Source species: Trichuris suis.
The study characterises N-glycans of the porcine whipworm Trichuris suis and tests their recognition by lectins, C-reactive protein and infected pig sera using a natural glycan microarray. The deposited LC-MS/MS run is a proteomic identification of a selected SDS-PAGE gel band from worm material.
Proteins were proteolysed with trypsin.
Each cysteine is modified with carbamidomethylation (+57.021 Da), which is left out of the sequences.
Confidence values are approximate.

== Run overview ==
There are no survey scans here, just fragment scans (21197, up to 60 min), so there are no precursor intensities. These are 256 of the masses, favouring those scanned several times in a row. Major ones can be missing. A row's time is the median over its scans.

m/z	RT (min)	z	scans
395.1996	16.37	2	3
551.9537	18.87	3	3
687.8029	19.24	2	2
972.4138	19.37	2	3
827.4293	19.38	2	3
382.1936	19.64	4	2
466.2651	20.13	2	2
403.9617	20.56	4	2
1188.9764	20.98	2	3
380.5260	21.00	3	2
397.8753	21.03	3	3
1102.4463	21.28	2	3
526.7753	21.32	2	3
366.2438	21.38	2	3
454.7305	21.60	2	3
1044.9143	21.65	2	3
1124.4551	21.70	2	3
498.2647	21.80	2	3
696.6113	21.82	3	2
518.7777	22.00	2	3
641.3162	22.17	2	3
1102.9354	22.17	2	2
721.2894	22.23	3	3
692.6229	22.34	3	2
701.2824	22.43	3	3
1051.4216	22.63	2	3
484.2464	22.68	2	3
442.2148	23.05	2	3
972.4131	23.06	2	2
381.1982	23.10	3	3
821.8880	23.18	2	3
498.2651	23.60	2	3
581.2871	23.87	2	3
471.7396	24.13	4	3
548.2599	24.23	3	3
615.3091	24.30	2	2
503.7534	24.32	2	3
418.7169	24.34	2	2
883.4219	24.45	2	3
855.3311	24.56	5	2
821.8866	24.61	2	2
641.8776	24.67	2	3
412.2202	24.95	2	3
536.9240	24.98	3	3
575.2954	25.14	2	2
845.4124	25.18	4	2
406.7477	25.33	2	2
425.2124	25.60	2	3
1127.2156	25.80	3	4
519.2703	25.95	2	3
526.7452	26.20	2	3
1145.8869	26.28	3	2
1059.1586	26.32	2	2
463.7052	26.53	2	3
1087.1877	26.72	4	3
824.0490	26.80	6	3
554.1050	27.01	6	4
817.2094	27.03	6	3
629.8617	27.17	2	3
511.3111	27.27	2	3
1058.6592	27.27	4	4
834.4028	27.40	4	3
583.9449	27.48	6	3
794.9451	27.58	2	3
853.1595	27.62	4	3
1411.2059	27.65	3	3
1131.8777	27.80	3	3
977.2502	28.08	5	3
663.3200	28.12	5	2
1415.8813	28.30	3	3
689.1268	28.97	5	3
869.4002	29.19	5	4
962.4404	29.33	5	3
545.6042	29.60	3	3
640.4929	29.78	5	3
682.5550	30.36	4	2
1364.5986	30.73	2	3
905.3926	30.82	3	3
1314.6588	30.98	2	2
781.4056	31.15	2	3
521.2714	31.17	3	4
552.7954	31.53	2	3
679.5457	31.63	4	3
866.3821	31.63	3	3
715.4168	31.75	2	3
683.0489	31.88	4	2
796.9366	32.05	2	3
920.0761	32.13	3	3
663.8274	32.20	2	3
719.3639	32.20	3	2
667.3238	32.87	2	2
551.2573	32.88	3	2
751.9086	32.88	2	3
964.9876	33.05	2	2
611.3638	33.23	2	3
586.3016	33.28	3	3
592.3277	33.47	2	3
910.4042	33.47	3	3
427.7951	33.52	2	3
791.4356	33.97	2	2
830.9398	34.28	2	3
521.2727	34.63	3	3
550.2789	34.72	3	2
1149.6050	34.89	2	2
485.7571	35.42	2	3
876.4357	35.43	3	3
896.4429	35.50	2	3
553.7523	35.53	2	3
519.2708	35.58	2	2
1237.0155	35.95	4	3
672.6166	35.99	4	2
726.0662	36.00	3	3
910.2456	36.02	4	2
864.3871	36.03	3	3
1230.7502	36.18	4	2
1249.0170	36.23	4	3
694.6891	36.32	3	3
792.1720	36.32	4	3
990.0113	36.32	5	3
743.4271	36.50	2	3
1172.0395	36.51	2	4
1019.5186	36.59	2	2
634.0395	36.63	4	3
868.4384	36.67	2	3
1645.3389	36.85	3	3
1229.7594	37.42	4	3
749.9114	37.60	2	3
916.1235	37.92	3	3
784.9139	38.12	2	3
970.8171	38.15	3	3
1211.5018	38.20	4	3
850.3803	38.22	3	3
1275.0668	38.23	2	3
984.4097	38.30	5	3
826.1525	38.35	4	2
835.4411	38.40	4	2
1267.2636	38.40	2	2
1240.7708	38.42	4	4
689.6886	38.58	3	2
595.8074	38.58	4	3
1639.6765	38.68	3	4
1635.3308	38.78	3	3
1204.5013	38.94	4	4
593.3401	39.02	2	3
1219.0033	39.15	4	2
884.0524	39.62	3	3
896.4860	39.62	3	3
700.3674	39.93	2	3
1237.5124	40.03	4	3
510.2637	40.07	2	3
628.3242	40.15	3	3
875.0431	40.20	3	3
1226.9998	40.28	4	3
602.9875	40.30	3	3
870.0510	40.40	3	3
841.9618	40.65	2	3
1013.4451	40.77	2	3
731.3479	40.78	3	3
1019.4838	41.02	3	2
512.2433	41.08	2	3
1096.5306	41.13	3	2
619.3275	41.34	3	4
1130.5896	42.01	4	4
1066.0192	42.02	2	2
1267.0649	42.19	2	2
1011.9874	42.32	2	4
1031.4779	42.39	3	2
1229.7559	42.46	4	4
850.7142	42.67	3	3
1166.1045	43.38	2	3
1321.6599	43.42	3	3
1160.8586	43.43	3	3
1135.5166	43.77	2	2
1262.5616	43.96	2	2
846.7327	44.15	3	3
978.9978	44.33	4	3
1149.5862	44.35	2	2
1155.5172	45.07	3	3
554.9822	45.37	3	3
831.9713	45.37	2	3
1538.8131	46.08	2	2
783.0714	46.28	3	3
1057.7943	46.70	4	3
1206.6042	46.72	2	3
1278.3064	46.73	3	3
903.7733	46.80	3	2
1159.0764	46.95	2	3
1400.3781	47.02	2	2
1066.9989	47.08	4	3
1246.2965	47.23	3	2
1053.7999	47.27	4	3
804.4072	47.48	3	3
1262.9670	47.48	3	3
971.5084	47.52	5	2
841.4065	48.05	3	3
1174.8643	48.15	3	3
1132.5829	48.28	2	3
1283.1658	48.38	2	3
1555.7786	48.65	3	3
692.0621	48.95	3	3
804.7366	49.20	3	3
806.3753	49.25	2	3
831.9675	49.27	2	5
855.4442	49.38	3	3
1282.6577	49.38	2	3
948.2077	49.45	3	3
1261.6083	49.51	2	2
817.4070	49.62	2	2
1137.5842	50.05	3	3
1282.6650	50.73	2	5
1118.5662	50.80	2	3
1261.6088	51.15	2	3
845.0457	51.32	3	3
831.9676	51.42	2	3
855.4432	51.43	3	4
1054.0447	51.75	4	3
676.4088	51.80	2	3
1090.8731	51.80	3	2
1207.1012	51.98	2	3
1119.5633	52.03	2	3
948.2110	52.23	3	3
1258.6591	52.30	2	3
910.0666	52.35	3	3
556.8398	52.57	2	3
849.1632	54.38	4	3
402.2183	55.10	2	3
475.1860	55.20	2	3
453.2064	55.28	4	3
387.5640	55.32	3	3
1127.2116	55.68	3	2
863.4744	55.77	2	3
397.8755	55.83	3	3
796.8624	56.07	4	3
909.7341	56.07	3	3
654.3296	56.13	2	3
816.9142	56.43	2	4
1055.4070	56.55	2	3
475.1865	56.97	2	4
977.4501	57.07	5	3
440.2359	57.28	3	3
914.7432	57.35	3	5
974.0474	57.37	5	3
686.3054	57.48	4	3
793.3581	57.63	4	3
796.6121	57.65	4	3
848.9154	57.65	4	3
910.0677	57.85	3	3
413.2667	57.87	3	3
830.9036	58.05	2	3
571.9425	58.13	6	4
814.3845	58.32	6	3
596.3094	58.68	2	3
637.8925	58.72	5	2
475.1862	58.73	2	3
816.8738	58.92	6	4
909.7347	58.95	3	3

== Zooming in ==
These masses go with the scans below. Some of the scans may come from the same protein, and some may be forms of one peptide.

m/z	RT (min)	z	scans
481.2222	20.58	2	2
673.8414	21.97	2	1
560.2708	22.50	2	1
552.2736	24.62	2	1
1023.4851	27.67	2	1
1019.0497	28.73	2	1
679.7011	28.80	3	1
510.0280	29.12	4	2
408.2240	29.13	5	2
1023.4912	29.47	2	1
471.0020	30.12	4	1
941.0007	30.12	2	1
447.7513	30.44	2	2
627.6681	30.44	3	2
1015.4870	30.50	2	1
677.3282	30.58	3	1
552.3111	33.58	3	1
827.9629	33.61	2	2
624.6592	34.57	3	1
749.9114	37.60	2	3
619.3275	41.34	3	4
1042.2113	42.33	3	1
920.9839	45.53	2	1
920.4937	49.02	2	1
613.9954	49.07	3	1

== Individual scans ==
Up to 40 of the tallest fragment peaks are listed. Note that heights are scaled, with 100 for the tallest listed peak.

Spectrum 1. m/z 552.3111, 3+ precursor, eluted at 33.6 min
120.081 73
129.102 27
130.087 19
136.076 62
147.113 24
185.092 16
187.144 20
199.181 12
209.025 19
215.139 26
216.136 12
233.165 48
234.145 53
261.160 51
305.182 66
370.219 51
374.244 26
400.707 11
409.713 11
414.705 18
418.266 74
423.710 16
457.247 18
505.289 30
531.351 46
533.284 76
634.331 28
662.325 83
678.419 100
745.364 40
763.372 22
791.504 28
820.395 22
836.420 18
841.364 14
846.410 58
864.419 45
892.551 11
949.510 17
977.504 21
Peak identities: 120.08 b2-17^2+, 129.10 y1-18, 130.09 y1-17, 136.08 immonium Y, 147.11 y1, 187.14 internal TL-28, 215.14 internal TL, 216.14 y2-18, 233.17 internal LF-28, 234.15 y2, 261.16 internal LF, 305.18 y3, 370.22 b3, 374.24 internal LFI, 418.27 y4, 423.71 b7-18^2+, 505.29 a4, 531.35 y5, 533.28 b4, 634.33 a5, 662.33 b5, 678.42 y6, 745.36 b6-18, 763.37 b6, 791.50 y7, 846.41 b7-18, 864.42 b7, 892.55 y8, 949.51 a8, 977.50 b8
Sequences that fit:
1. RVNYETTLFIIASK (confidence 99%)
From: Glucose-6-phosphate isomerase (M513_06373, A0A085M671)

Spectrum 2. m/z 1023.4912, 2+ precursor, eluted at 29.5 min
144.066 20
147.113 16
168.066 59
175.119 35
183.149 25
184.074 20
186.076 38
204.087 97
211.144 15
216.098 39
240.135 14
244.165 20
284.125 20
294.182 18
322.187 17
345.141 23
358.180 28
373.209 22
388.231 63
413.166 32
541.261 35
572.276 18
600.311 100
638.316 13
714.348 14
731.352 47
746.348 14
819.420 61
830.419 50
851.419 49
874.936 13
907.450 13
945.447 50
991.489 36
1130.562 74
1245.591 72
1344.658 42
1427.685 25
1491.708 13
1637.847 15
Peak identities: 175.12 y1, 183.15 internal PI-28, 211.14 internal PI, 216.10 b2, 345.14 b3, 358.18 internal PIM[Oxidation], 388.23 y3, 572.28 internal PIM[Oxidation]VD, 600.31 y5, 638.32 b6-64, 714.35 y13-64^2+, 731.35 y6, 746.35 y13^2+, 819.42 y15-64^2+, 830.42 y7, 851.42 y15^2+, 945.45 y8, 991.49 precursor-64^2+, 1130.56 y10, 1245.59 y11, 1344.66 y12
Sequences that fit:
1. TNEPIM[Oxidation]VDGKDVMPDVNR (confidence 90%)
From: Glucose-6-phosphate isomerase (M513_06373, A0A085M671)

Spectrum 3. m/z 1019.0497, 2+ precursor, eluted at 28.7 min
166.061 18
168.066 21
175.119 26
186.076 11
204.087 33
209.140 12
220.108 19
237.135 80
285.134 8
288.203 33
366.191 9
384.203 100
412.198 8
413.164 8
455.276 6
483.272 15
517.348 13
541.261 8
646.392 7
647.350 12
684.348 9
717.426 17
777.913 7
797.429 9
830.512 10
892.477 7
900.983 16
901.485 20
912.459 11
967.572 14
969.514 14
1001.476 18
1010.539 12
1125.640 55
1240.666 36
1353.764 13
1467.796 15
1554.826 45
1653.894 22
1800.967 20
Peak identities: 175.12 y1, 209.14 a2, 237.14 b2, 285.13 internal HF, 366.19 b3-18, 384.20 b3, 455.28 a4, 483.27 b4, 517.35 y4, 646.39 y5, 684.35 b6, 717.43 y6, 777.91 y14^2+, 797.43 b7, 830.51 y7, 892.48 y16-17^2+, 900.98 y16^2+, 901.49 y16^2+ isotope, 912.46 b8, 967.57 y8, 969.51 y17^2+, 1010.54 precursor-17^2+, 1125.64 y10, 1240.67 y11, 1467.80 y13, 1554.83 y14, 1653.89 y15, 1800.97 y16
Sequences that fit:
1. VHFVSNIDGTHLAETLKR (confidence 99%)
From: Glucose-6-phosphate isomerase (M513_06373, A0A085M671)

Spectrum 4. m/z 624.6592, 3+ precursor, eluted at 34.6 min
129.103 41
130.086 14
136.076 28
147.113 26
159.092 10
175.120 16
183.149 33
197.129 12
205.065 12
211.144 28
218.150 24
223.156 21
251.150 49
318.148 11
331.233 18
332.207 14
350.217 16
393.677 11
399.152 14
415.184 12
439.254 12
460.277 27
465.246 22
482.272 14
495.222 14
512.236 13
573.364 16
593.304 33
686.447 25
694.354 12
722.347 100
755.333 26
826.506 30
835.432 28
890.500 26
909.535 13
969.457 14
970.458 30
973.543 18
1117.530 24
Peak identities: 129.10 y1-18, 130.09 y1-17, 147.11 y1, 205.07 internal M[Oxidation]G, 218.15 y2, 223.16 a2, 251.15 b2, 318.15 internal LM[Oxidation]G, 331.23 y3, 332.21 b3-18, 350.22 b3, 460.28 y4, 465.25 b4, 573.36 y5, 593.30 b5, 686.45 y6, 694.35 a6, 722.35 b6, 826.51 y8-64, 835.43 b7, 890.50 y8, 973.54 y9-64
Sequences that fit:
1. HLVDQELM[Oxidation]GM[Oxidation]LIELAK (confidence 99%)
From: Glucose-6-phosphate isomerase (M513_06373, A0A085M671)

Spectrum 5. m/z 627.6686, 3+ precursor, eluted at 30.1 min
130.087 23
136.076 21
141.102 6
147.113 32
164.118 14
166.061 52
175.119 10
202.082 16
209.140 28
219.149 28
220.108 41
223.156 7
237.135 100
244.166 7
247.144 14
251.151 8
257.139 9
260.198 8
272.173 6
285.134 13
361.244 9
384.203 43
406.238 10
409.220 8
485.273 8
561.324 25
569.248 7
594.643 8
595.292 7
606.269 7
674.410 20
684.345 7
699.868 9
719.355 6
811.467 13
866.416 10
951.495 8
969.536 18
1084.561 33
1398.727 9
Against scan 3, the neutral mass is about 156.10 Da lighter. Shared peaks include scan 3's b2, b3 and b6. Moved by the same mass: scan 3's y4 to 361.24 (y3 here), y6 to 561.32 (y5 here), y7 to 674.41 (y6 here), y8 to 811.47 (y7 here), y10 to 969.54 (y9 here).
Peak identities: 130.09 y1-17, 147.11 y1, 202.08 internal SN, 209.14 a2, 219.15 internal FV-28, 223.16 internal HL-28, 237.14 b2, 247.14 internal FV, 251.15 internal HL, 257.14 internal HF-28, 260.20 y2, 285.13 internal HF, 361.24 y3, 384.20 b3, 406.24 y7^2+, 409.22 internal GTHL, 485.27 y9^2+, 561.32 y5, 594.64 y16^3+, 595.29 b11-18^2+, 674.41 y6, 684.35 b6, 699.87 y13^2+, 811.47 y7, 969.54 y9, 1084.56 y10, 1398.73 y13
Sequences that fit:
1. VHFVSNIDGTHLAETLK (confidence 99%)
From: Glucose-6-phosphate isomerase (M513_06373, A0A085M671)

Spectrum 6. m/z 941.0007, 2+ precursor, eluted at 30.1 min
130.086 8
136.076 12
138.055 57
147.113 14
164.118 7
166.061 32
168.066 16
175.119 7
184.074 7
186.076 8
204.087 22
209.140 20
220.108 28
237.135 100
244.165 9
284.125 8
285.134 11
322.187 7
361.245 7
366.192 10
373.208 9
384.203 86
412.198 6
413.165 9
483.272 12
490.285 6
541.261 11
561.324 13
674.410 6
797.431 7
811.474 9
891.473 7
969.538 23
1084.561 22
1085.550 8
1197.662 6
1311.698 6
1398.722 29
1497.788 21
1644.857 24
Same neutral mass as scan 5, in a different charge state and at about the same time. The peaks in common include that scan's y1, y3, y5, y6, y7, y9, y10 and y13.
Peak identities: 130.09 y1-17, 147.11 y1, 209.14 a2, 237.14 b2, 285.13 internal HF, 322.19 internal HLA, 361.25 y3, 366.19 b3-18, 384.20 b3, 483.27 b4, 490.29 y4, 561.32 y5, 674.41 y6, 797.43 b7, 811.47 y7, 891.47 y16^2+, 969.54 y9, 1084.56 y10, 1197.66 y11, 1311.70 y12, 1398.72 y13, 1497.79 y14, 1644.86 y15
Sequences that fit:
1. VHFVSNIDGTHLAETLK (confidence 99%)
From: Glucose-6-phosphate isomerase (M513_06373, A0A085M671)

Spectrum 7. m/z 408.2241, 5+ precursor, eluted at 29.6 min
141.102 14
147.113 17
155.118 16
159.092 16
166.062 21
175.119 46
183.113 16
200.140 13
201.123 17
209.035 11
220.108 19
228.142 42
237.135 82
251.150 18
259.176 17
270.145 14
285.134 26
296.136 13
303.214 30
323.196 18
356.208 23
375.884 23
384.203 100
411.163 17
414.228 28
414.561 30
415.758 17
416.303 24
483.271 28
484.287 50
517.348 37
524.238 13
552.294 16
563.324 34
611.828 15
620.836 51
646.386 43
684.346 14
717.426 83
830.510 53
The same neutral mass as scan 3, in a different charge state. Shared peaks include that scan's b3, b4, b6, y1, y4, y5, y6 and y7.
Peak identities: 175.12 y1, 200.14 y3-17^2+, 237.14 b2, 251.15 internal HL, 259.18 y4^2+, 285.13 internal HF, 296.14 internal GTH, 303.21 y2, 323.20 y8^3+, 356.21 a3, 375.88 y10^3+, 384.20 b3, 411.16 internal DGTH, 414.23 y11^3+, 414.56 y11^3+ isotope, 415.76 y7^2+, 416.30 y3, 483.27 b4, 484.29 y8^2+, 517.35 y4, 552.29 b5-18, 563.32 y10^2+, 611.83 y11-18^2+, 620.84 y11^2+, 646.39 y5, 684.35 b6, 717.43 y6, 830.51 y7
Sequences that fit:
1. VHFVSNIDGTHLAETLKR (confidence 99%)
From: Glucose-6-phosphate isomerase (M513_06373, A0A085M671)

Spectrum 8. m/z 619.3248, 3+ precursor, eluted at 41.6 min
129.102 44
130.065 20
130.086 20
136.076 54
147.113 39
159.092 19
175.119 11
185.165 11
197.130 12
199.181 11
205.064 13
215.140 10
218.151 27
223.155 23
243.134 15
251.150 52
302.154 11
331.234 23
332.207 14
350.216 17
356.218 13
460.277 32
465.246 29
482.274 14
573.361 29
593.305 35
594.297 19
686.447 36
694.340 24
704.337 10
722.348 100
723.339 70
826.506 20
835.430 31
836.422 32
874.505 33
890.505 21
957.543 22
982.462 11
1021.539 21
Against scan 4, the neutral mass is about 16.00 Da lighter. Shared peaks include that scan's b6, b7, y1, y2, y3, y4, y5 and y6. Moved by the same mass: scan 4's y8 to 874.51.
Peak identities: 129.10 y1-18, 130.09 y1-17, 147.11 y1, 205.06 internal M[Oxidation]G, 215.14 internal EL-28, 218.15 y2, 223.16 a2, 243.13 internal EL, 251.15 b2, 302.15 internal GML, 331.23 y3, 332.21 b3-18, 350.22 b3, 356.22 internal LIE, 460.28 y4, 465.25 b4, 573.36 y5, 593.31 b5, 686.45 y6, 704.34 b6-18, 722.35 b6, 835.43 b7, 874.51 y8, 957.54 y9-64, 982.46 b8, 1021.54 y9
Sequences that fit:
1. HLVDQELM[Oxidation]GMLIELAK (confidence 90%)
2. HLVDQELMGM[Oxidation]LIELAK (confidence 10%)
From: Glucose-6-phosphate isomerase (M513_06373, A0A085M671)

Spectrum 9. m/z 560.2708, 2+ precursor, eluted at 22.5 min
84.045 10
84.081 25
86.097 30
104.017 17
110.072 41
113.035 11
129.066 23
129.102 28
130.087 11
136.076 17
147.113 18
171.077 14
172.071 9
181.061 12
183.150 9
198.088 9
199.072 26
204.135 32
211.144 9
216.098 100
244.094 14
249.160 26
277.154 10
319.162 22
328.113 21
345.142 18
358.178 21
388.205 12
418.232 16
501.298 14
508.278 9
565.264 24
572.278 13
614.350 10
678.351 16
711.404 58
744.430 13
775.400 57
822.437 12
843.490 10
Compared with scan 2, this peptide measures about 926.44 Da lighter. Shared peaks include that scan's b2 and b3. Shifted by that mass, divided by the ion's charge: that scan's y15^2+ to 388.21 (y7^2+ here).
Peak identities: 84.05 immonium E-18, 84.08 immonium K-17, 86.10 immonium L/I, 129.10 y1-18, 130.09 y1-17, 147.11 y1, 183.15 internal PI-28, 198.09 b2-18, 199.07 b2-17, 204.14 y2, 211.14 internal PI, 216.10 b2, 244.09 internal NE, 319.16 y3, 328.11 b3-17, 345.14 b3, 358.18 internal PIM[Oxidation], 388.21 y7^2+, 418.23 y4, 565.26 y5, 572.28 internal PIM[Oxidation]VD, 614.35 y6-64, 678.35 y6, 711.40 y7-64, 775.40 y7
Sequences that fit:
1. TNEPIM[Oxidation]VDGK (confidence 99%)
From: Glucose-6-phosphate isomerase (M513_06373, A0A085M671)

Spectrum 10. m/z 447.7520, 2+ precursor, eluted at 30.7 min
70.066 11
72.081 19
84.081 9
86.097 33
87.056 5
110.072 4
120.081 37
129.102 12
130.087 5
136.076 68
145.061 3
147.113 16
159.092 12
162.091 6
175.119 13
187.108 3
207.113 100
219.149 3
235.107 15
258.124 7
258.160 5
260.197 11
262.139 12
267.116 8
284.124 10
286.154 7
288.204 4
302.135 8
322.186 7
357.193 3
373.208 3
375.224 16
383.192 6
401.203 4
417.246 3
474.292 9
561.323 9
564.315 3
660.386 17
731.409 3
Peak identities: 72.08 immonium V, 84.08 immonium K-17, 86.10 immonium L/I, 120.08 immonium F, 129.10 y1-18, 130.09 y1-17, 147.11 y1, 187.11 internal SV, 207.11 a2, 235.11 b2, 260.20 y2, 284.12 internal VDS-18, 302.14 internal VDS, 322.19 y6-17^2+, 401.20 internal VDSV, 561.32 y5, 660.39 y6
Sequences that fit:
1. SFVDSVIK (confidence 95%)
From: Glucose-6-phosphate isomerase (M513_06373, A0A085M671)

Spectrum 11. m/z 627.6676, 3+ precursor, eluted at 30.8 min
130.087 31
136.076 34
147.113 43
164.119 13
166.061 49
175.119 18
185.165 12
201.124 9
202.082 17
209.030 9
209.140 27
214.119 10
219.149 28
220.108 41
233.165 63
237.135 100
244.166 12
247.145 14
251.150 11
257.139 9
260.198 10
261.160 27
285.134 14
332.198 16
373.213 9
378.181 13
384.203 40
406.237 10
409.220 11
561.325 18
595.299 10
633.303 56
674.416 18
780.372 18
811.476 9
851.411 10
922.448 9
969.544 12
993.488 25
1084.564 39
Same precursor as scan 5. Recurring here: scan 5's y1, y2, y5, y6, y7, y7^2+, y9 and y10.
Peak identities: 130.09 y1-17, 147.11 y1, 209.14 a2, 237.14 b2, 260.20 y2, 384.20 b3, 406.24 y7^2+, 409.22 internal GTHL, 561.33 y5, 674.42 y6, 811.48 y7, 969.54 y9, 1084.56 y10
Sequences that fit:
1. VHFVSNIDGTHLAETLK (confidence 99%)
From: Glucose-6-phosphate isomerase (M513_06373, A0A085M671)

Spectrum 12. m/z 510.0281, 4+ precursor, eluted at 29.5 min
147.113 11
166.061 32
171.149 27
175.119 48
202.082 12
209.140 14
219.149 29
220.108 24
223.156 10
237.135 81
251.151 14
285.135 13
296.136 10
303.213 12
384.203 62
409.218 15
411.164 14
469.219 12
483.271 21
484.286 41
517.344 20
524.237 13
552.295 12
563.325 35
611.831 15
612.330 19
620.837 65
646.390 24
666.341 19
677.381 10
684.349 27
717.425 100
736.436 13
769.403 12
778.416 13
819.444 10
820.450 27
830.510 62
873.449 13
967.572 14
Same neutral mass as scan 7, at another charge and at about the same time. Recurring here: scan 7's y2, y4, y5, y6, y7, y8^2+, y10^2+ and y11^2+.
Peak identities: 175.12 y1, 202.08 internal SN, 209.14 a2, 223.16 internal HL-28, 237.14 b2, 251.15 internal HL, 285.14 internal HF, 296.14 internal GTH, 303.21 y2, 384.20 b3, 409.22 internal GTHL, 411.16 internal DGTH, 483.27 b4, 484.29 y8^2+, 517.34 y4, 552.30 b5-18, 563.33 y10^2+, 611.83 y11-18^2+, 612.33 y11-18^2+ isotope, 620.84 y11^2+, 646.39 y5, 666.34 b6-18, 677.38 y12^2+, 684.35 b6, 717.43 y6, 769.40 y14-17^2+, 830.51 y7, 967.57 y8
Sequences that fit:
1. VHFVSNIDGTHLAETLKR (confidence 99%)
From: Glucose-6-phosphate isomerase (M513_06373, A0A085M671)

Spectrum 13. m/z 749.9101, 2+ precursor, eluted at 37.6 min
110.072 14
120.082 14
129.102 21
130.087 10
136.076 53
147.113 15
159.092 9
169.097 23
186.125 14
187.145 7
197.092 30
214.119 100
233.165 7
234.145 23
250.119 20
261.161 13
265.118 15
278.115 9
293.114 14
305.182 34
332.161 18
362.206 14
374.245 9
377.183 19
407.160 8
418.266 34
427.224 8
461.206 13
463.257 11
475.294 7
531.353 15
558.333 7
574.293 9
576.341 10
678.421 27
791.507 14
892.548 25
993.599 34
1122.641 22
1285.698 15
Compared with scan 1, this peptide measures about 156.11 Da lighter. Shared peaks include scan 1's y1, y2, y3, y4, y5, y6, y7 and y8. Shifted by that mass: that scan's b3 to 214.12 (b2 here), b4 to 377.18 (b3 here).
Peak identities: 120.08 immonium F, 129.10 y1-18, 130.09 y1-17, 136.08 immonium Y, 147.11 y1, 186.13 a2, 197.09 b2-17, 214.12 b2, 233.17 internal LF-28, 234.15 y2, 250.12 internal NY-28, 261.16 internal LF, 265.12 internal YE-28, 278.12 internal NY, 293.11 internal YE, 305.18 y3, 362.21 internal TLF, 374.25 internal LFI, 377.18 b3, 407.16 internal NYE, 418.27 y4, 463.26 internal TTLF, 475.29 internal TLFI, 531.35 y5, 678.42 y6, 791.51 y7, 892.55 y8, 993.60 y9, 1122.64 y10, 1285.70 y11
Sequences that fit:
1. VNYETTLFIIASK (confidence 99%)
From: Glucose-6-phosphate isomerase (M513_06373, A0A085M671)

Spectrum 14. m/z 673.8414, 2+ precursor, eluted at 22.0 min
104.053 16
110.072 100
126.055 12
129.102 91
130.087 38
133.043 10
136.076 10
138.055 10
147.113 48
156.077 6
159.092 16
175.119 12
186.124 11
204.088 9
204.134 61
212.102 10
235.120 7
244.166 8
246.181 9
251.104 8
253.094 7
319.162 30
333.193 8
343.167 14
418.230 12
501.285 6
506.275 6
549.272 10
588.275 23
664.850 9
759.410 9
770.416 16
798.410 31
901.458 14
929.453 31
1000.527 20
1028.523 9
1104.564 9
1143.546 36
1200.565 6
Against scan 9, this peptide measures about 227.14 Da heavier. The peaks in common include scan 9's y1, y2, y3 and y4.
Peak identities: 104.05 immonium M, 129.10 y1-18, 130.09 y1-17, 147.11 y1, 186.12 y2-18, 204.13 y2, 319.16 y3, 343.17 b6^2+, 418.23 y4, 549.27 y5, 588.28 b5, 759.41 y7, 770.42 a7, 798.41 b7, 901.46 a8, 929.45 b8, 1000.53 a9, 1028.52 b9, 1143.55 b10, 1200.57 b11
Sequences that fit:
1. SRTNEPIMVDGK (confidence 99%)
From: Glucose-6-phosphate isomerase (M513_06373, A0A085M671)

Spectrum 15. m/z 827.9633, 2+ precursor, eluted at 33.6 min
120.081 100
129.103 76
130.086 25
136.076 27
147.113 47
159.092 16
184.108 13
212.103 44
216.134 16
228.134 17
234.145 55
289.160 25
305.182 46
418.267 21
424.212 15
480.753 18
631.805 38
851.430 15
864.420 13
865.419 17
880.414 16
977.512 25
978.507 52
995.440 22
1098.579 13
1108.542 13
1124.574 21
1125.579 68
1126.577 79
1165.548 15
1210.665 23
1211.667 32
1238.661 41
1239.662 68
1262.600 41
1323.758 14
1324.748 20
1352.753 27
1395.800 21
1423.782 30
Same neutral mass as scan 1, in a different charge state and at about the same time. Recurring here: scan 1's b7, b8, y1, y2, y3 and y4.
Peak identities: 120.08 immonium F, 129.10 y1-18, 130.09 y1-17, 136.08 immonium Y, 147.11 y1, 216.13 y2-18, 234.15 y2, 305.18 y3, 418.27 y4, 864.42 b7, 977.51 b8, 1124.57 b9
Sequences that fit:
1. RVNYETTLFIIASK (confidence 99%)
From: Glucose-6-phosphate isomerase (M513_06373, A0A085M671)

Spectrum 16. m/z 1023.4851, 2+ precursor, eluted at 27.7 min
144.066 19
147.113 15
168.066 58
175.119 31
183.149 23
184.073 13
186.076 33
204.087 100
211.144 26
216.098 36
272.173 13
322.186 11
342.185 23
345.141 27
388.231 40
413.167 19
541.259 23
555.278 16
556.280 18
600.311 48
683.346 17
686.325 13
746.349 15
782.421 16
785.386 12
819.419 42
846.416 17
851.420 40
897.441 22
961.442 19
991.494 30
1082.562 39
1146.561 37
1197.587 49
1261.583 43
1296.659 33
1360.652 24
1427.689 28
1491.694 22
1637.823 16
Same precursor as scan 2, but 2 min earlier. A modification may sit on another residue here, which would move the fragments between the two sites. Recurring here: that scan's b2, b3, y1, y3, y5, y13^2+ and y15^2+.
Peak identities: 175.12 y1, 216.10 b2, 342.19 internal PIM, 345.14 b3, 388.23 y3, 555.28 b5, 556.28 internal PIMVD, 600.31 y5, 683.35 y6-64, 686.33 b6, 746.35 y13^2+, 782.42 y7-64, 785.39 b7, 819.42 y15-64^2+, 846.42 y7, 851.42 y15^2+, 897.44 y8-64, 961.44 y8, 1082.56 y10-64, 1146.56 y10, 1197.59 y11-64, 1261.58 y11, 1296.66 y12-64, 1360.65 y12, 1427.69 y13-64, 1491.69 y13, 1637.82 y15-64
Sequences that fit:
1. TNEPIMVDGKDVM[Oxidation]PDVNR (confidence 99%)
From: Glucose-6-phosphate isomerase (M513_06373, A0A085M671)

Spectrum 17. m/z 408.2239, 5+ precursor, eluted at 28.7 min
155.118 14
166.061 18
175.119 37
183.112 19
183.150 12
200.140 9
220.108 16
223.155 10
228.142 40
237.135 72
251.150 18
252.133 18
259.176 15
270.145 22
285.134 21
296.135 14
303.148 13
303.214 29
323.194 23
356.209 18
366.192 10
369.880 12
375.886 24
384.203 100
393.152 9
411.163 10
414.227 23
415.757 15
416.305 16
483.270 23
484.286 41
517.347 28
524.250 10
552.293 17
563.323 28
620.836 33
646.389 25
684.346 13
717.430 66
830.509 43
Same neutral mass as scan 12, at another charge. Recurring here: that scan's y2, y4, y5, y6, y7, y8^2+, y10^2+ and y11^2+.
Peak identities: 175.12 y1, 200.14 y3-17^2+, 223.16 internal HL-28, 237.14 b2, 251.15 internal HL, 259.18 y4^2+, 285.13 internal HF, 296.14 internal GTH, 303.21 y2, 323.19 y8^3+, 356.21 a3, 366.19 b3-18, 375.89 y10^3+, 384.20 b3, 411.16 internal DGTH, 414.23 y11^3+, 415.76 y7^2+, 483.27 b4, 484.29 y8^2+, 517.35 y4, 552.29 b5-18, 563.32 y10^2+, 620.84 y11^2+, 646.39 y5, 684.35 b6, 717.43 y6, 830.51 y7
Sequences that fit:
1. VHFVSNIDGTHLAETLKR (confidence 99%)
From: Glucose-6-phosphate isomerase (M513_06373, A0A085M671)

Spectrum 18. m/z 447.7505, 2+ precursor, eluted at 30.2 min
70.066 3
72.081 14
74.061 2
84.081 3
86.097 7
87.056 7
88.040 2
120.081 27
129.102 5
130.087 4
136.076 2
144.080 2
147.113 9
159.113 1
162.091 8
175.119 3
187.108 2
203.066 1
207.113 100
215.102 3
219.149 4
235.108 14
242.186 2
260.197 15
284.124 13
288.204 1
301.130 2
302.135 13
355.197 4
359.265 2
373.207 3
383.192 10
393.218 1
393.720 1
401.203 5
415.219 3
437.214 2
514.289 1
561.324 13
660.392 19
The same precursor as scan 10. Shared peaks include that scan's b2, y1, y2, y5 and y6.
Peak identities: 72.08 immonium V, 84.08 immonium K-17, 86.10 immonium L/I, 88.04 immonium D, 120.08 immonium F, 129.10 y1-18, 130.09 y1-17, 147.11 y1, 159.11 internal SV-28, 187.11 internal SV, 203.07 internal DS, 207.11 a2, 215.10 internal VD, 235.11 b2, 242.19 y2-18, 260.20 y2, 284.12 internal VDS-18, 302.14 internal VDS, 359.27 y3, 401.20 internal VDSV, 415.22 internal DSVI, 561.32 y5, 660.39 y6
Sequences that fit:
1. SFVDSVIK (confidence 99%)
From: Glucose-6-phosphate isomerase (M513_06373, A0A085M671)

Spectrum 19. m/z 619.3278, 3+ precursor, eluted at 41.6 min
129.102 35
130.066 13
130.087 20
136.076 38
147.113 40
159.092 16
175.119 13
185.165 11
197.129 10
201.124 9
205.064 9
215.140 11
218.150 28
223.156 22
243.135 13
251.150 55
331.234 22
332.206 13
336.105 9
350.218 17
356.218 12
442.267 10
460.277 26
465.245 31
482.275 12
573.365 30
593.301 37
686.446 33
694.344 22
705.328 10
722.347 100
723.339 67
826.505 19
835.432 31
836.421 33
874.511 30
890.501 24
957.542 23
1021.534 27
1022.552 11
Same precursor as scan 8 and at about the same time. A modification may sit on another residue here, which would move the fragments between the two sites. Recurring here: that scan's b7, y1, y2, y3, y4, y5, y6 and y9.
Peak identities: 129.10 y1-18, 130.09 y1-17, 147.11 y1, 201.12 y2-17, 205.06 internal GM[Oxidation], 215.14 internal EL-28, 218.15 y2, 223.16 a2, 243.14 internal EL, 251.15 b2, 331.23 y3, 332.21 b3-18, 336.11 internal MGM[Oxidation], 350.22 b3, 356.22 internal LIE, 442.27 y4-18, 460.28 y4, 465.25 b4, 573.37 y5, 593.30 b5, 686.45 y6, 722.35 b6, 826.51 y8-64, 835.43 b7, 890.50 y8, 957.54 y9-64, 1021.53 y9
Sequences that fit:
1. HLVDQELMGM[Oxidation]LIELAK (confidence 60%)
2. HLVDQELM[Oxidation]GMLIELAK (confidence 40%)
From: Glucose-6-phosphate isomerase (M513_06373, A0A085M671)

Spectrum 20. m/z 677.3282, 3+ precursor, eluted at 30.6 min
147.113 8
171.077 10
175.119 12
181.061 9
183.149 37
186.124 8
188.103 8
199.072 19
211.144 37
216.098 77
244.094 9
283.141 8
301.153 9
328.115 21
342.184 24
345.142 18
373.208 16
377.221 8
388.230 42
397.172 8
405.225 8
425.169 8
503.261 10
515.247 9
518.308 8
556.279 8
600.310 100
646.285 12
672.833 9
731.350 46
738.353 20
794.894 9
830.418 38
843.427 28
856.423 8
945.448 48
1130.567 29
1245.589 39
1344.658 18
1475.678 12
Compared with scan 16, this peptide measures about 15.99 Da lighter. Shared peaks include scan 16's b2, b3, y1, y3 and y5. Moved by the same mass: scan 16's y7 to 830.42, y8 to 945.45, y10 to 1130.57, y11 to 1245.59, y12 to 1344.66.
Peak identities: 175.12 y1, 183.15 internal PI-28, 186.12 internal GK, 188.10 a2, 199.07 b2-17, 211.14 internal PI, 216.10 b2, 244.09 internal NE, 301.15 internal DGK, 328.12 b3-17, 342.18 internal PIM, 345.14 b3, 388.23 y3, 425.17 b4-17, 503.26 y4, 556.28 internal PIMVD, 600.31 y5, 672.83 y12^2+, 731.35 y6, 738.35 y13^2+, 794.89 y14^2+, 830.42 y7, 843.43 y15^2+, 945.45 y8, 1130.57 y10, 1245.59 y11, 1344.66 y12
Sequences that fit:
1. TNEPIMVDGKDVMPDVNR (confidence 99%)
From: Glucose-6-phosphate isomerase (M513_06373, A0A085M671)

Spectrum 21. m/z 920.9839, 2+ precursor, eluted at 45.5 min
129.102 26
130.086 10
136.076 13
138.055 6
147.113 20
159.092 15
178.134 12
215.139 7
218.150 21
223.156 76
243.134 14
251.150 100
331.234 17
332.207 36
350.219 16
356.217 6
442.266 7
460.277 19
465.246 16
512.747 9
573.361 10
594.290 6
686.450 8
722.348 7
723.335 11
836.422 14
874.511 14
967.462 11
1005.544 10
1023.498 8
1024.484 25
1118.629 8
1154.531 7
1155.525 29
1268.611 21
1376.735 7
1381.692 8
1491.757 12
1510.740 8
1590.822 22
Against scan 8, the neutral mass is about 15.00 Da lighter. The peaks in common include scan 8's b4, y1, y2, y3, y4, y5, y6 and y8. Shifted by that mass: scan 8's b8 to 967.46.
Peak identities: 129.10 y1-18, 130.09 y1-17, 147.11 y1, 215.14 internal EL-28, 218.15 y2, 223.16 a2, 243.13 internal EL, 251.15 b2, 331.23 y3, 332.21 b3-18, 350.22 b3, 356.22 internal LIE, 442.27 y4-18, 460.28 y4, 465.25 b4, 512.75 b9^2+, 573.36 y5, 594.29 b5, 686.45 y6, 723.34 b6, 836.42 b7, 874.51 y8, 967.46 b8, 1005.54 y9, 1024.48 b9, 1118.63 y10, 1155.53 b10, 1268.61 b11, 1376.74 y12, 1381.69 b12, 1491.76 y13, 1510.74 b13, 1590.82 y14
Sequences that fit:
1. HLVDQ[Deamidated]ELMGMLIELAK (confidence 99%)
From: Glucose-6-phosphate isomerase (M513_06373, A0A085M671)

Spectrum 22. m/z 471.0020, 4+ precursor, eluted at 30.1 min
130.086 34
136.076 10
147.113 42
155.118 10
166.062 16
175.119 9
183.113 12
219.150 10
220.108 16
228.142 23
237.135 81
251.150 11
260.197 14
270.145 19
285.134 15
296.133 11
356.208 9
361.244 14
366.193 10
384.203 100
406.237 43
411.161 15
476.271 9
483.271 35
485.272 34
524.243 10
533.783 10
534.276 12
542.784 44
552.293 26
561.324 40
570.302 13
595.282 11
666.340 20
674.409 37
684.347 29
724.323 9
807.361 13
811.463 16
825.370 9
The same neutral mass as scan 11, at another charge. The peaks in common include that scan's b2, b3, y1, y2, y5, y6, y7 and y7^2+.
Peak identities: 130.09 y1-17, 147.11 y1, 237.14 b2, 251.15 internal HL, 260.20 y2, 285.13 internal HF, 296.13 internal GTH, 356.21 a3, 361.24 y3, 366.19 b3-18, 384.20 b3, 406.24 y7^2+, 411.16 internal DGTH, 476.27 y9-18^2+, 483.27 b4, 485.27 y9^2+, 533.78 y10-18^2+, 534.28 y10-17^2+, 542.78 y10^2+, 552.29 b5-18, 561.32 y5, 570.30 b5, 666.34 b6-18, 674.41 y6, 684.35 b6, 811.46 y7
Sequences that fit:
1. VHFVSNIDGTHLAETLK (confidence 99%)
From: Glucose-6-phosphate isomerase (M513_06373, A0A085M671)

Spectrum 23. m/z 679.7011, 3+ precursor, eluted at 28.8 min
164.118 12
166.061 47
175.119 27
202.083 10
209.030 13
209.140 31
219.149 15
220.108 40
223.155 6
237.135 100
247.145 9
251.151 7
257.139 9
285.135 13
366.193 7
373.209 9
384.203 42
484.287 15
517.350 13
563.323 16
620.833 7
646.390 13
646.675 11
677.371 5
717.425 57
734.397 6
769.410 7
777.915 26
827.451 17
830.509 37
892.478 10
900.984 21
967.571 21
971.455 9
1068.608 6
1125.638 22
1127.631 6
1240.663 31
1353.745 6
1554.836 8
The same neutral mass as scan 17, in a different charge state and at about the same time. The peaks in common include that scan's y1, y4, y5, y6, y7, y8^2+, y10^2+ and y11^2+.
Peak identities: 175.12 y1, 202.08 internal SN, 209.14 a2, 219.15 internal FV-28, 223.16 internal HL-28, 237.14 b2, 247.15 internal FV, 251.15 internal HL, 257.14 internal HF-28, 285.14 internal HF, 366.19 b3-18, 384.20 b3, 484.29 y8^2+, 517.35 y4, 563.32 y10^2+, 620.83 y11^2+, 646.39 y5, 646.68 y17^3+, 677.37 y12^2+, 717.43 y6, 734.40 y13^2+, 769.41 y14-17^2+, 777.92 y14^2+, 827.45 y15^2+, 830.51 y7, 892.48 y16-17^2+, 900.98 y16^2+, 967.57 y8, 1068.61 y9, 1125.64 y10, 1240.66 y11, 1353.75 y12, 1554.84 y14
Sequences that fit:
1. VHFVSNIDGTHLAETLKR (confidence 99%)
From: Glucose-6-phosphate isomerase (M513_06373, A0A085M671)

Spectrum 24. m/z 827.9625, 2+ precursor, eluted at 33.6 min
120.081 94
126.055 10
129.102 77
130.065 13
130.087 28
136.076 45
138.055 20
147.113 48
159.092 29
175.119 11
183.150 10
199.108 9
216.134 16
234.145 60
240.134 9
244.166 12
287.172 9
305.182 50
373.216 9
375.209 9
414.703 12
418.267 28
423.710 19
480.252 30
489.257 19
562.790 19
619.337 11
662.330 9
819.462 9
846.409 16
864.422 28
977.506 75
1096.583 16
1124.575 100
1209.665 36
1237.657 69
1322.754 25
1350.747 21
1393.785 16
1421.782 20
The same neutral mass as scan 1, in a different charge state and at about the same time. The peaks in common include that scan's b5, b7, b8, y1, y2, y3 and y4.
Peak identities: 120.08 immonium F, 129.10 y1-18, 130.09 y1-17, 136.08 immonium Y, 147.11 y1, 216.13 y2-18, 234.15 y2, 287.17 y3-18, 305.18 y3, 418.27 y4, 423.71 b7-18^2+, 480.25 b8-18^2+, 489.26 b8^2+, 562.79 b9^2+, 619.34 b10^2+, 662.33 b5, 846.41 b7-18, 864.42 b7, 977.51 b8, 1096.58 a9, 1124.58 b9, 1209.67 a10, 1237.66 b10, 1322.75 a11, 1350.75 b11, 1393.79 a12, 1421.78 b12
Sequences that fit:
1. RVNYETTLFIIASK (confidence 99%)
From: Glucose-6-phosphate isomerase (M513_06373, A0A085M671)

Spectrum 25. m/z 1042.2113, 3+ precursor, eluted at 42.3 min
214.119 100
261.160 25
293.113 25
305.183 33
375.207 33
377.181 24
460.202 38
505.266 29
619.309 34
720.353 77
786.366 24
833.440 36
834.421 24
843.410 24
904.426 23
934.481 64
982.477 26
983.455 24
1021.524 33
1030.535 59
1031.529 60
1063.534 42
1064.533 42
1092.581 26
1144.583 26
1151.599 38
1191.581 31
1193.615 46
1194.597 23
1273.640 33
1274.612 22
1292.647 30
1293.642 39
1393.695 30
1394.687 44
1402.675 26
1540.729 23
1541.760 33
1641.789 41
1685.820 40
Peak identities: 214.12 b2, 261.16 internal LF, 293.11 internal YE, 305.18 y3, 377.18 b3, 460.20 internal TTQE, 505.27 y5, 619.31 y6, 720.35 y7, 833.44 y8, 934.48 y9, 1021.52 b18-17^2+, 1063.53 y10, 1064.53 b9-17, 1191.58 y11, 1274.61 y12-18, 1292.65 y12, 1293.64 y12 isotope, 1393.70 y13, 1394.69 y13 isotope, 1540.73 y14, 1641.79 y15
Sequences that fit:
1. VNYETTLFIIASKTFTTQETITNAESAK isolated at M+3 (confidence 90%)
2. VNYETTLFIIASKTFTTQ[Deamidated]ETITNAESAK isolated at M+2 (confidence 10%)
From: Glucose-6-phosphate isomerase (M513_06373, A0A085M671)

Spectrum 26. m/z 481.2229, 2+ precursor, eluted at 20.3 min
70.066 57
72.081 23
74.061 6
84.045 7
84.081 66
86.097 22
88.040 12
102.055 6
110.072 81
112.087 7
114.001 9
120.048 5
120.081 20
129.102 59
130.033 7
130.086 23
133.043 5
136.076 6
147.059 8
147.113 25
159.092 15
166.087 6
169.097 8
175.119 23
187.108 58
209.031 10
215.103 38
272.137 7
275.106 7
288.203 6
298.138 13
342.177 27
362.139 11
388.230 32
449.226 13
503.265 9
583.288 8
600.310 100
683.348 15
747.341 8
Relative to scan 16, this peptide measures about 1084.52 Da lighter. The peaks in common include that scan's y1, y3 and y5.
Peak identities: 70.07 immonium P, 72.08 immonium V, 88.04 a1, 112.09 immonium R-17, 175.12 y1, 187.11 a2, 215.10 b2, 272.14 y2-17, 298.14 b3-64, 362.14 b3, 388.23 y3, 449.23 precursor-64^2+, 583.29 y5-17, 600.31 y5, 683.35 y6-64, 747.34 y6
Sequences that fit:
1. DVM[Oxidation]PDVNR (confidence 99%)
From: Glucose-6-phosphate isomerase (M513_06373, A0A085M671)

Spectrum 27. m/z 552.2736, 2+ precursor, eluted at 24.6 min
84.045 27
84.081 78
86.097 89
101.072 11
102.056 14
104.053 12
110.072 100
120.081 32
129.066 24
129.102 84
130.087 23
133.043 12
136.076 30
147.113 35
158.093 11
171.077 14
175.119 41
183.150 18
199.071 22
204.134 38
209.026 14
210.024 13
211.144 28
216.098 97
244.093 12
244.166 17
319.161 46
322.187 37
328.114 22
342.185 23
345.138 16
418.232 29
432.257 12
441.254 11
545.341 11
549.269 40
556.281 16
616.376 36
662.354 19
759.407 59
Against scan 9, the neutral mass is about 15.99 Da lighter. The peaks in common include that scan's b2, b3, y1, y2, y3 and y4. Moved by the same mass: that scan's y5 to 549.27, y6 to 662.35, y7 to 759.41.
Peak identities: 84.05 immonium E-18, 84.08 immonium K-17, 86.10 immonium L/I, 102.06 immonium E, 104.05 immonium M, 129.10 y1-18, 130.09 y1-17, 147.11 y1, 183.15 internal PI-28, 199.07 b2-17, 204.13 y2, 211.14 internal PI, 216.10 b2, 244.09 internal NE, 319.16 y3, 328.11 b3-17, 342.19 internal PIM, 345.14 b3, 418.23 y4, 441.25 internal PIMV, 549.27 y5, 556.28 internal PIMVD, 662.35 y6, 759.41 y7
Sequences that fit:
1. TNEPIMVDGK (confidence 99%)
From: Glucose-6-phosphate isomerase (M513_06373, A0A085M671)

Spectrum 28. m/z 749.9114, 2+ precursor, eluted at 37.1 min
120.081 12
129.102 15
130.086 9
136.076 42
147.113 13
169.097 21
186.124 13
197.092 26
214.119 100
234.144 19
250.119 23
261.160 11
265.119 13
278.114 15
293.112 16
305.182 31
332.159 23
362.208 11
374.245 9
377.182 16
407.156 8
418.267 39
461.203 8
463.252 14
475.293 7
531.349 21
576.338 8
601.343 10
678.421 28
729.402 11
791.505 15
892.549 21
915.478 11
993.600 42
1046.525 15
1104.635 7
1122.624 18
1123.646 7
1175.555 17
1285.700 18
Same precursor as scan 13. The peaks in common include that scan's y3, y4, y5, y6, y7, y8, y9 and y11.
Peak identities: 120.08 immonium F, 129.10 y1-18, 130.09 y1-17, 136.08 immonium Y, 147.11 y1, 186.12 a2, 197.09 b2-17, 214.12 b2, 234.14 y2, 250.12 internal NY-28, 261.16 internal LF, 265.12 internal YE-28, 278.11 internal NY, 293.11 internal YE, 305.18 y3, 362.21 internal TLF, 374.25 internal LFI, 377.18 b3, 407.16 internal NYE, 418.27 y4, 463.25 internal TTLF, 475.29 internal TLFI, 531.35 y5, 678.42 y6, 791.51 y7, 892.55 y8, 993.60 y9, 1104.64 y10-18, 1285.70 y11
Sequences that fit:
1. VNYETTLFIIASK (confidence 99%)
From: Glucose-6-phosphate isomerase (M513_06373, A0A085M671)
Likely also present: NPLEMWQAVANAR [z=2] - 601.34 y6, 729.40 y7, 915.48 y8, 1046.53 y9, 1175.56 y10

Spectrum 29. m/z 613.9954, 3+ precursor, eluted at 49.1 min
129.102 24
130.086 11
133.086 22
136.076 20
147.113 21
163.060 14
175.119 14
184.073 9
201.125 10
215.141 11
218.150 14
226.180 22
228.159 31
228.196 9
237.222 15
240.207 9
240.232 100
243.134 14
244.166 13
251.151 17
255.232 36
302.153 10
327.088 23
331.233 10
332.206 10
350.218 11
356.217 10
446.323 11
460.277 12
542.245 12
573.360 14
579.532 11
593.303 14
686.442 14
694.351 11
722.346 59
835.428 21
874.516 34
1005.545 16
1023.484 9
Relative to scan 21, the neutral mass is about 0.99 Da lighter. Shared peaks include that scan's y1, y2, y3, y4, y5, y6, y8 and y9. Shifted by that mass: scan 21's b5 to 593.30, b6 to 722.35, b7 to 835.43, b9 to 1023.48.
Peak identities: 129.10 y1-18, 130.09 y1-17, 147.11 y1, 201.13 y2-17, 218.15 y2, 251.15 b2, 302.15 internal LMG, 331.23 y3, 332.21 b3-18, 350.22 b3, 356.22 internal LIE, 460.28 y4, 573.36 y5, 593.30 b5, 686.44 y6, 694.35 a6, 722.35 b6, 835.43 b7, 874.52 y8, 1005.55 y9, 1023.48 b9
Sequences that fit:
1. HLVDQELMGMLIELAK (confidence 99%)
From: Glucose-6-phosphate isomerase (M513_06373, A0A085M671)

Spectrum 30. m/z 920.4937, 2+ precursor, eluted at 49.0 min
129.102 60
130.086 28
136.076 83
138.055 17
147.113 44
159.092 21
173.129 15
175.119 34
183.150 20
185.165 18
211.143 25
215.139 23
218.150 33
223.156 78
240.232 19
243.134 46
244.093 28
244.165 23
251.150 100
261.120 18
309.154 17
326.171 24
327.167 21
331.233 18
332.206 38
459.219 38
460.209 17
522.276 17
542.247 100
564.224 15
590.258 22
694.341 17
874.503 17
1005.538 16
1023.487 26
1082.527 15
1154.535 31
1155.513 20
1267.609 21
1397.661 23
The same neutral mass as scan 29, in a different charge state and at about the same time. Recurring here: scan 29's b2, b9, y1, y2, y3, y8 and y9.
Peak identities: 129.10 y1-18, 130.09 y1-17, 147.11 y1, 218.15 y2, 223.16 a2, 251.15 b2, 331.23 y3, 332.21 b3-18, 874.50 y8, 1005.54 y9, 1023.49 b9, 1154.54 b10, 1267.61 b11
Sequences that fit:
1. HLVDQELMGMLIELAK (confidence 99%)
From: Glucose-6-phosphate isomerase (M513_06373, A0A085M671)

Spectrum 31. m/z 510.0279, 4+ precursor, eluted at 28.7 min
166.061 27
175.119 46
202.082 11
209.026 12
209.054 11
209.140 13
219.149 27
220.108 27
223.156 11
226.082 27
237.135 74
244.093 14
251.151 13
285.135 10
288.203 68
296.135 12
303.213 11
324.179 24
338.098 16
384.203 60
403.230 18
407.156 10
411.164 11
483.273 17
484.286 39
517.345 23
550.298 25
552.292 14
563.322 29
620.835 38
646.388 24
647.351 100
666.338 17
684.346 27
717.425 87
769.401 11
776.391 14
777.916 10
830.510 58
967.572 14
The same neutral mass as scan 17, at another charge and at about the same time. Recurring here: that scan's y2, y4, y5, y6, y7, y8^2+, y10^2+ and y11^2+.
Peak identities: 175.12 y1, 202.08 internal SN, 209.14 a2, 223.16 internal HL-28, 237.14 b2, 251.15 internal HL, 285.14 internal HF, 296.14 internal GTH, 303.21 y2, 384.20 b3, 411.16 internal DGTH, 483.27 b4, 484.29 y8^2+, 517.35 y4, 552.29 b5-18, 563.32 y10^2+, 620.84 y11^2+, 646.39 y5, 666.34 b6-18, 684.35 b6, 717.43 y6, 769.40 y14-17^2+, 777.92 y14^2+, 830.51 y7, 967.57 y8
Sequences that fit:
1. VHFVSNIDGTHLAETLKR (confidence 99%)
From: Glucose-6-phosphate isomerase (M513_06373, A0A085M671)

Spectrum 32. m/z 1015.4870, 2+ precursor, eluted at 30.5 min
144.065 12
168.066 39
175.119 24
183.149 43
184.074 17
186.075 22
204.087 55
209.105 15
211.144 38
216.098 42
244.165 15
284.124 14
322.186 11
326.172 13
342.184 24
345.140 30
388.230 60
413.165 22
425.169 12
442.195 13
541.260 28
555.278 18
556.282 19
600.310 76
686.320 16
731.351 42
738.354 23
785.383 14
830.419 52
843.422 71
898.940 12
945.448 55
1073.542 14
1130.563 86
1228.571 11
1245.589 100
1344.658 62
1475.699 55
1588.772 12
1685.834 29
Same neutral mass as scan 20, in a different charge state and at about the same time. Recurring here: that scan's y6, y7, y8, y10, y11, y12, y13^2+ and y15^2+.
Peak identities: 175.12 y1, 183.15 internal PI-28, 211.14 internal PI, 216.10 b2, 342.18 internal PIM, 345.14 b3, 388.23 y3, 425.17 b4-17, 442.20 b4, 555.28 b5, 556.28 internal PIMVD, 600.31 y5, 686.32 b6, 731.35 y6, 738.35 y13^2+, 785.38 b7, 830.42 y7, 843.42 y15^2+, 898.94 y16-18^2+, 945.45 y8, 1073.54 y9, 1130.56 y10, 1228.57 y11-17, 1245.59 y11, 1344.66 y12, 1475.70 y13, 1588.77 y14, 1685.83 y15
Sequences that fit:
1. TNEPIMVDGKDVMPDVNR (confidence 99%)
From: Glucose-6-phosphate isomerase (M513_06373, A0A085M671)

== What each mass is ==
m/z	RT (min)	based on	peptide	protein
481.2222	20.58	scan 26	DVM[Oxidation]PDVNR	Glucose-6-phosphate isomerase (A0A085M671)
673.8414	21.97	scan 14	SRTNEPIMVDGK	Glucose-6-phosphate isomerase (A0A085M671)
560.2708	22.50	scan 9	TNEPIM[Oxidation]VDGK	Glucose-6-phosphate isomerase (A0A085M671)
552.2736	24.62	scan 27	TNEPIMVDGK	Glucose-6-phosphate isomerase (A0A085M671)
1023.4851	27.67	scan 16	TNEPIMVDGKDVM[Oxidation]PDVNR	Glucose-6-phosphate isomerase (A0A085M671)
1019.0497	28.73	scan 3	VHFVSNIDGTHLAETLKR	Glucose-6-phosphate isomerase (A0A085M671)
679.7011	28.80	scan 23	VHFVSNIDGTHLAETLKR	Glucose-6-phosphate isomerase (A0A085M671)
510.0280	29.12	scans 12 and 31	VHFVSNIDGTHLAETLKR	Glucose-6-phosphate isomerase (A0A085M671)
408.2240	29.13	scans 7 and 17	VHFVSNIDGTHLAETLKR	Glucose-6-phosphate isomerase (A0A085M671)
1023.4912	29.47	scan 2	TNEPIM[Oxidation]VDGKDVMPDVNR	Glucose-6-phosphate isomerase (A0A085M671)
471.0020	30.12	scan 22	VHFVSNIDGTHLAETLK	Glucose-6-phosphate isomerase (A0A085M671)
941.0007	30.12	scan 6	VHFVSNIDGTHLAETLK	Glucose-6-phosphate isomerase (A0A085M671)
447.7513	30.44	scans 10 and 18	SFVDSVIK	Glucose-6-phosphate isomerase (A0A085M671)
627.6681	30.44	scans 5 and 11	VHFVSNIDGTHLAETLK	Glucose-6-phosphate isomerase (A0A085M671)
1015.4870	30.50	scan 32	TNEPIMVDGKDVMPDVNR	Glucose-6-phosphate isomerase (A0A085M671)
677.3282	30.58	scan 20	TNEPIMVDGKDVMPDVNR	Glucose-6-phosphate isomerase (A0A085M671)
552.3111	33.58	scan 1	RVNYETTLFIIASK	Glucose-6-phosphate isomerase (A0A085M671)
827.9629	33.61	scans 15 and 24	RVNYETTLFIIASK	Glucose-6-phosphate isomerase (A0A085M671)
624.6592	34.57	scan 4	HLVDQELM[Oxidation]GM[Oxidation]LIELAK	Glucose-6-phosphate isomerase (A0A085M671)
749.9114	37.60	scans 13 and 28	VNYETTLFIIASK	Glucose-6-phosphate isomerase (A0A085M671)
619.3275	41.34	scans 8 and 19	HLVDQELM[Oxidation]GMLIELAK (site uncertain)	Glucose-6-phosphate isomerase (A0A085M671)
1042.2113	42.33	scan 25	VNYETTLFIIASKTFTTQETITNAESAK isolated at M+3	Glucose-6-phosphate isomerase (A0A085M671)
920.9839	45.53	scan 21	HLVDQ[Deamidated]ELMGMLIELAK	Glucose-6-phosphate isomerase (A0A085M671)
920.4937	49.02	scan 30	HLVDQELMGMLIELAK	Glucose-6-phosphate isomerase (A0A085M671)
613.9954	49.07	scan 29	HLVDQELMGMLIELAK	Glucose-6-phosphate isomerase (A0A085M671)

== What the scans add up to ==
- Scans 1, 2, 3, 4, 5, 6, 7, 8, 9, 10, 11, 12, 13, 14, 15, 16, 17, 18, 19, 20, 21, 22, 23, 24, 25, 26, 27, 28, 29, 30, 31 and 32: 11 peptides of Glucose-6-phosphate isomerase (M513_06373, A0A085M671). These scans cover residues 209-224, 256-275, 282-289 and 331-376 of its 1108 residues.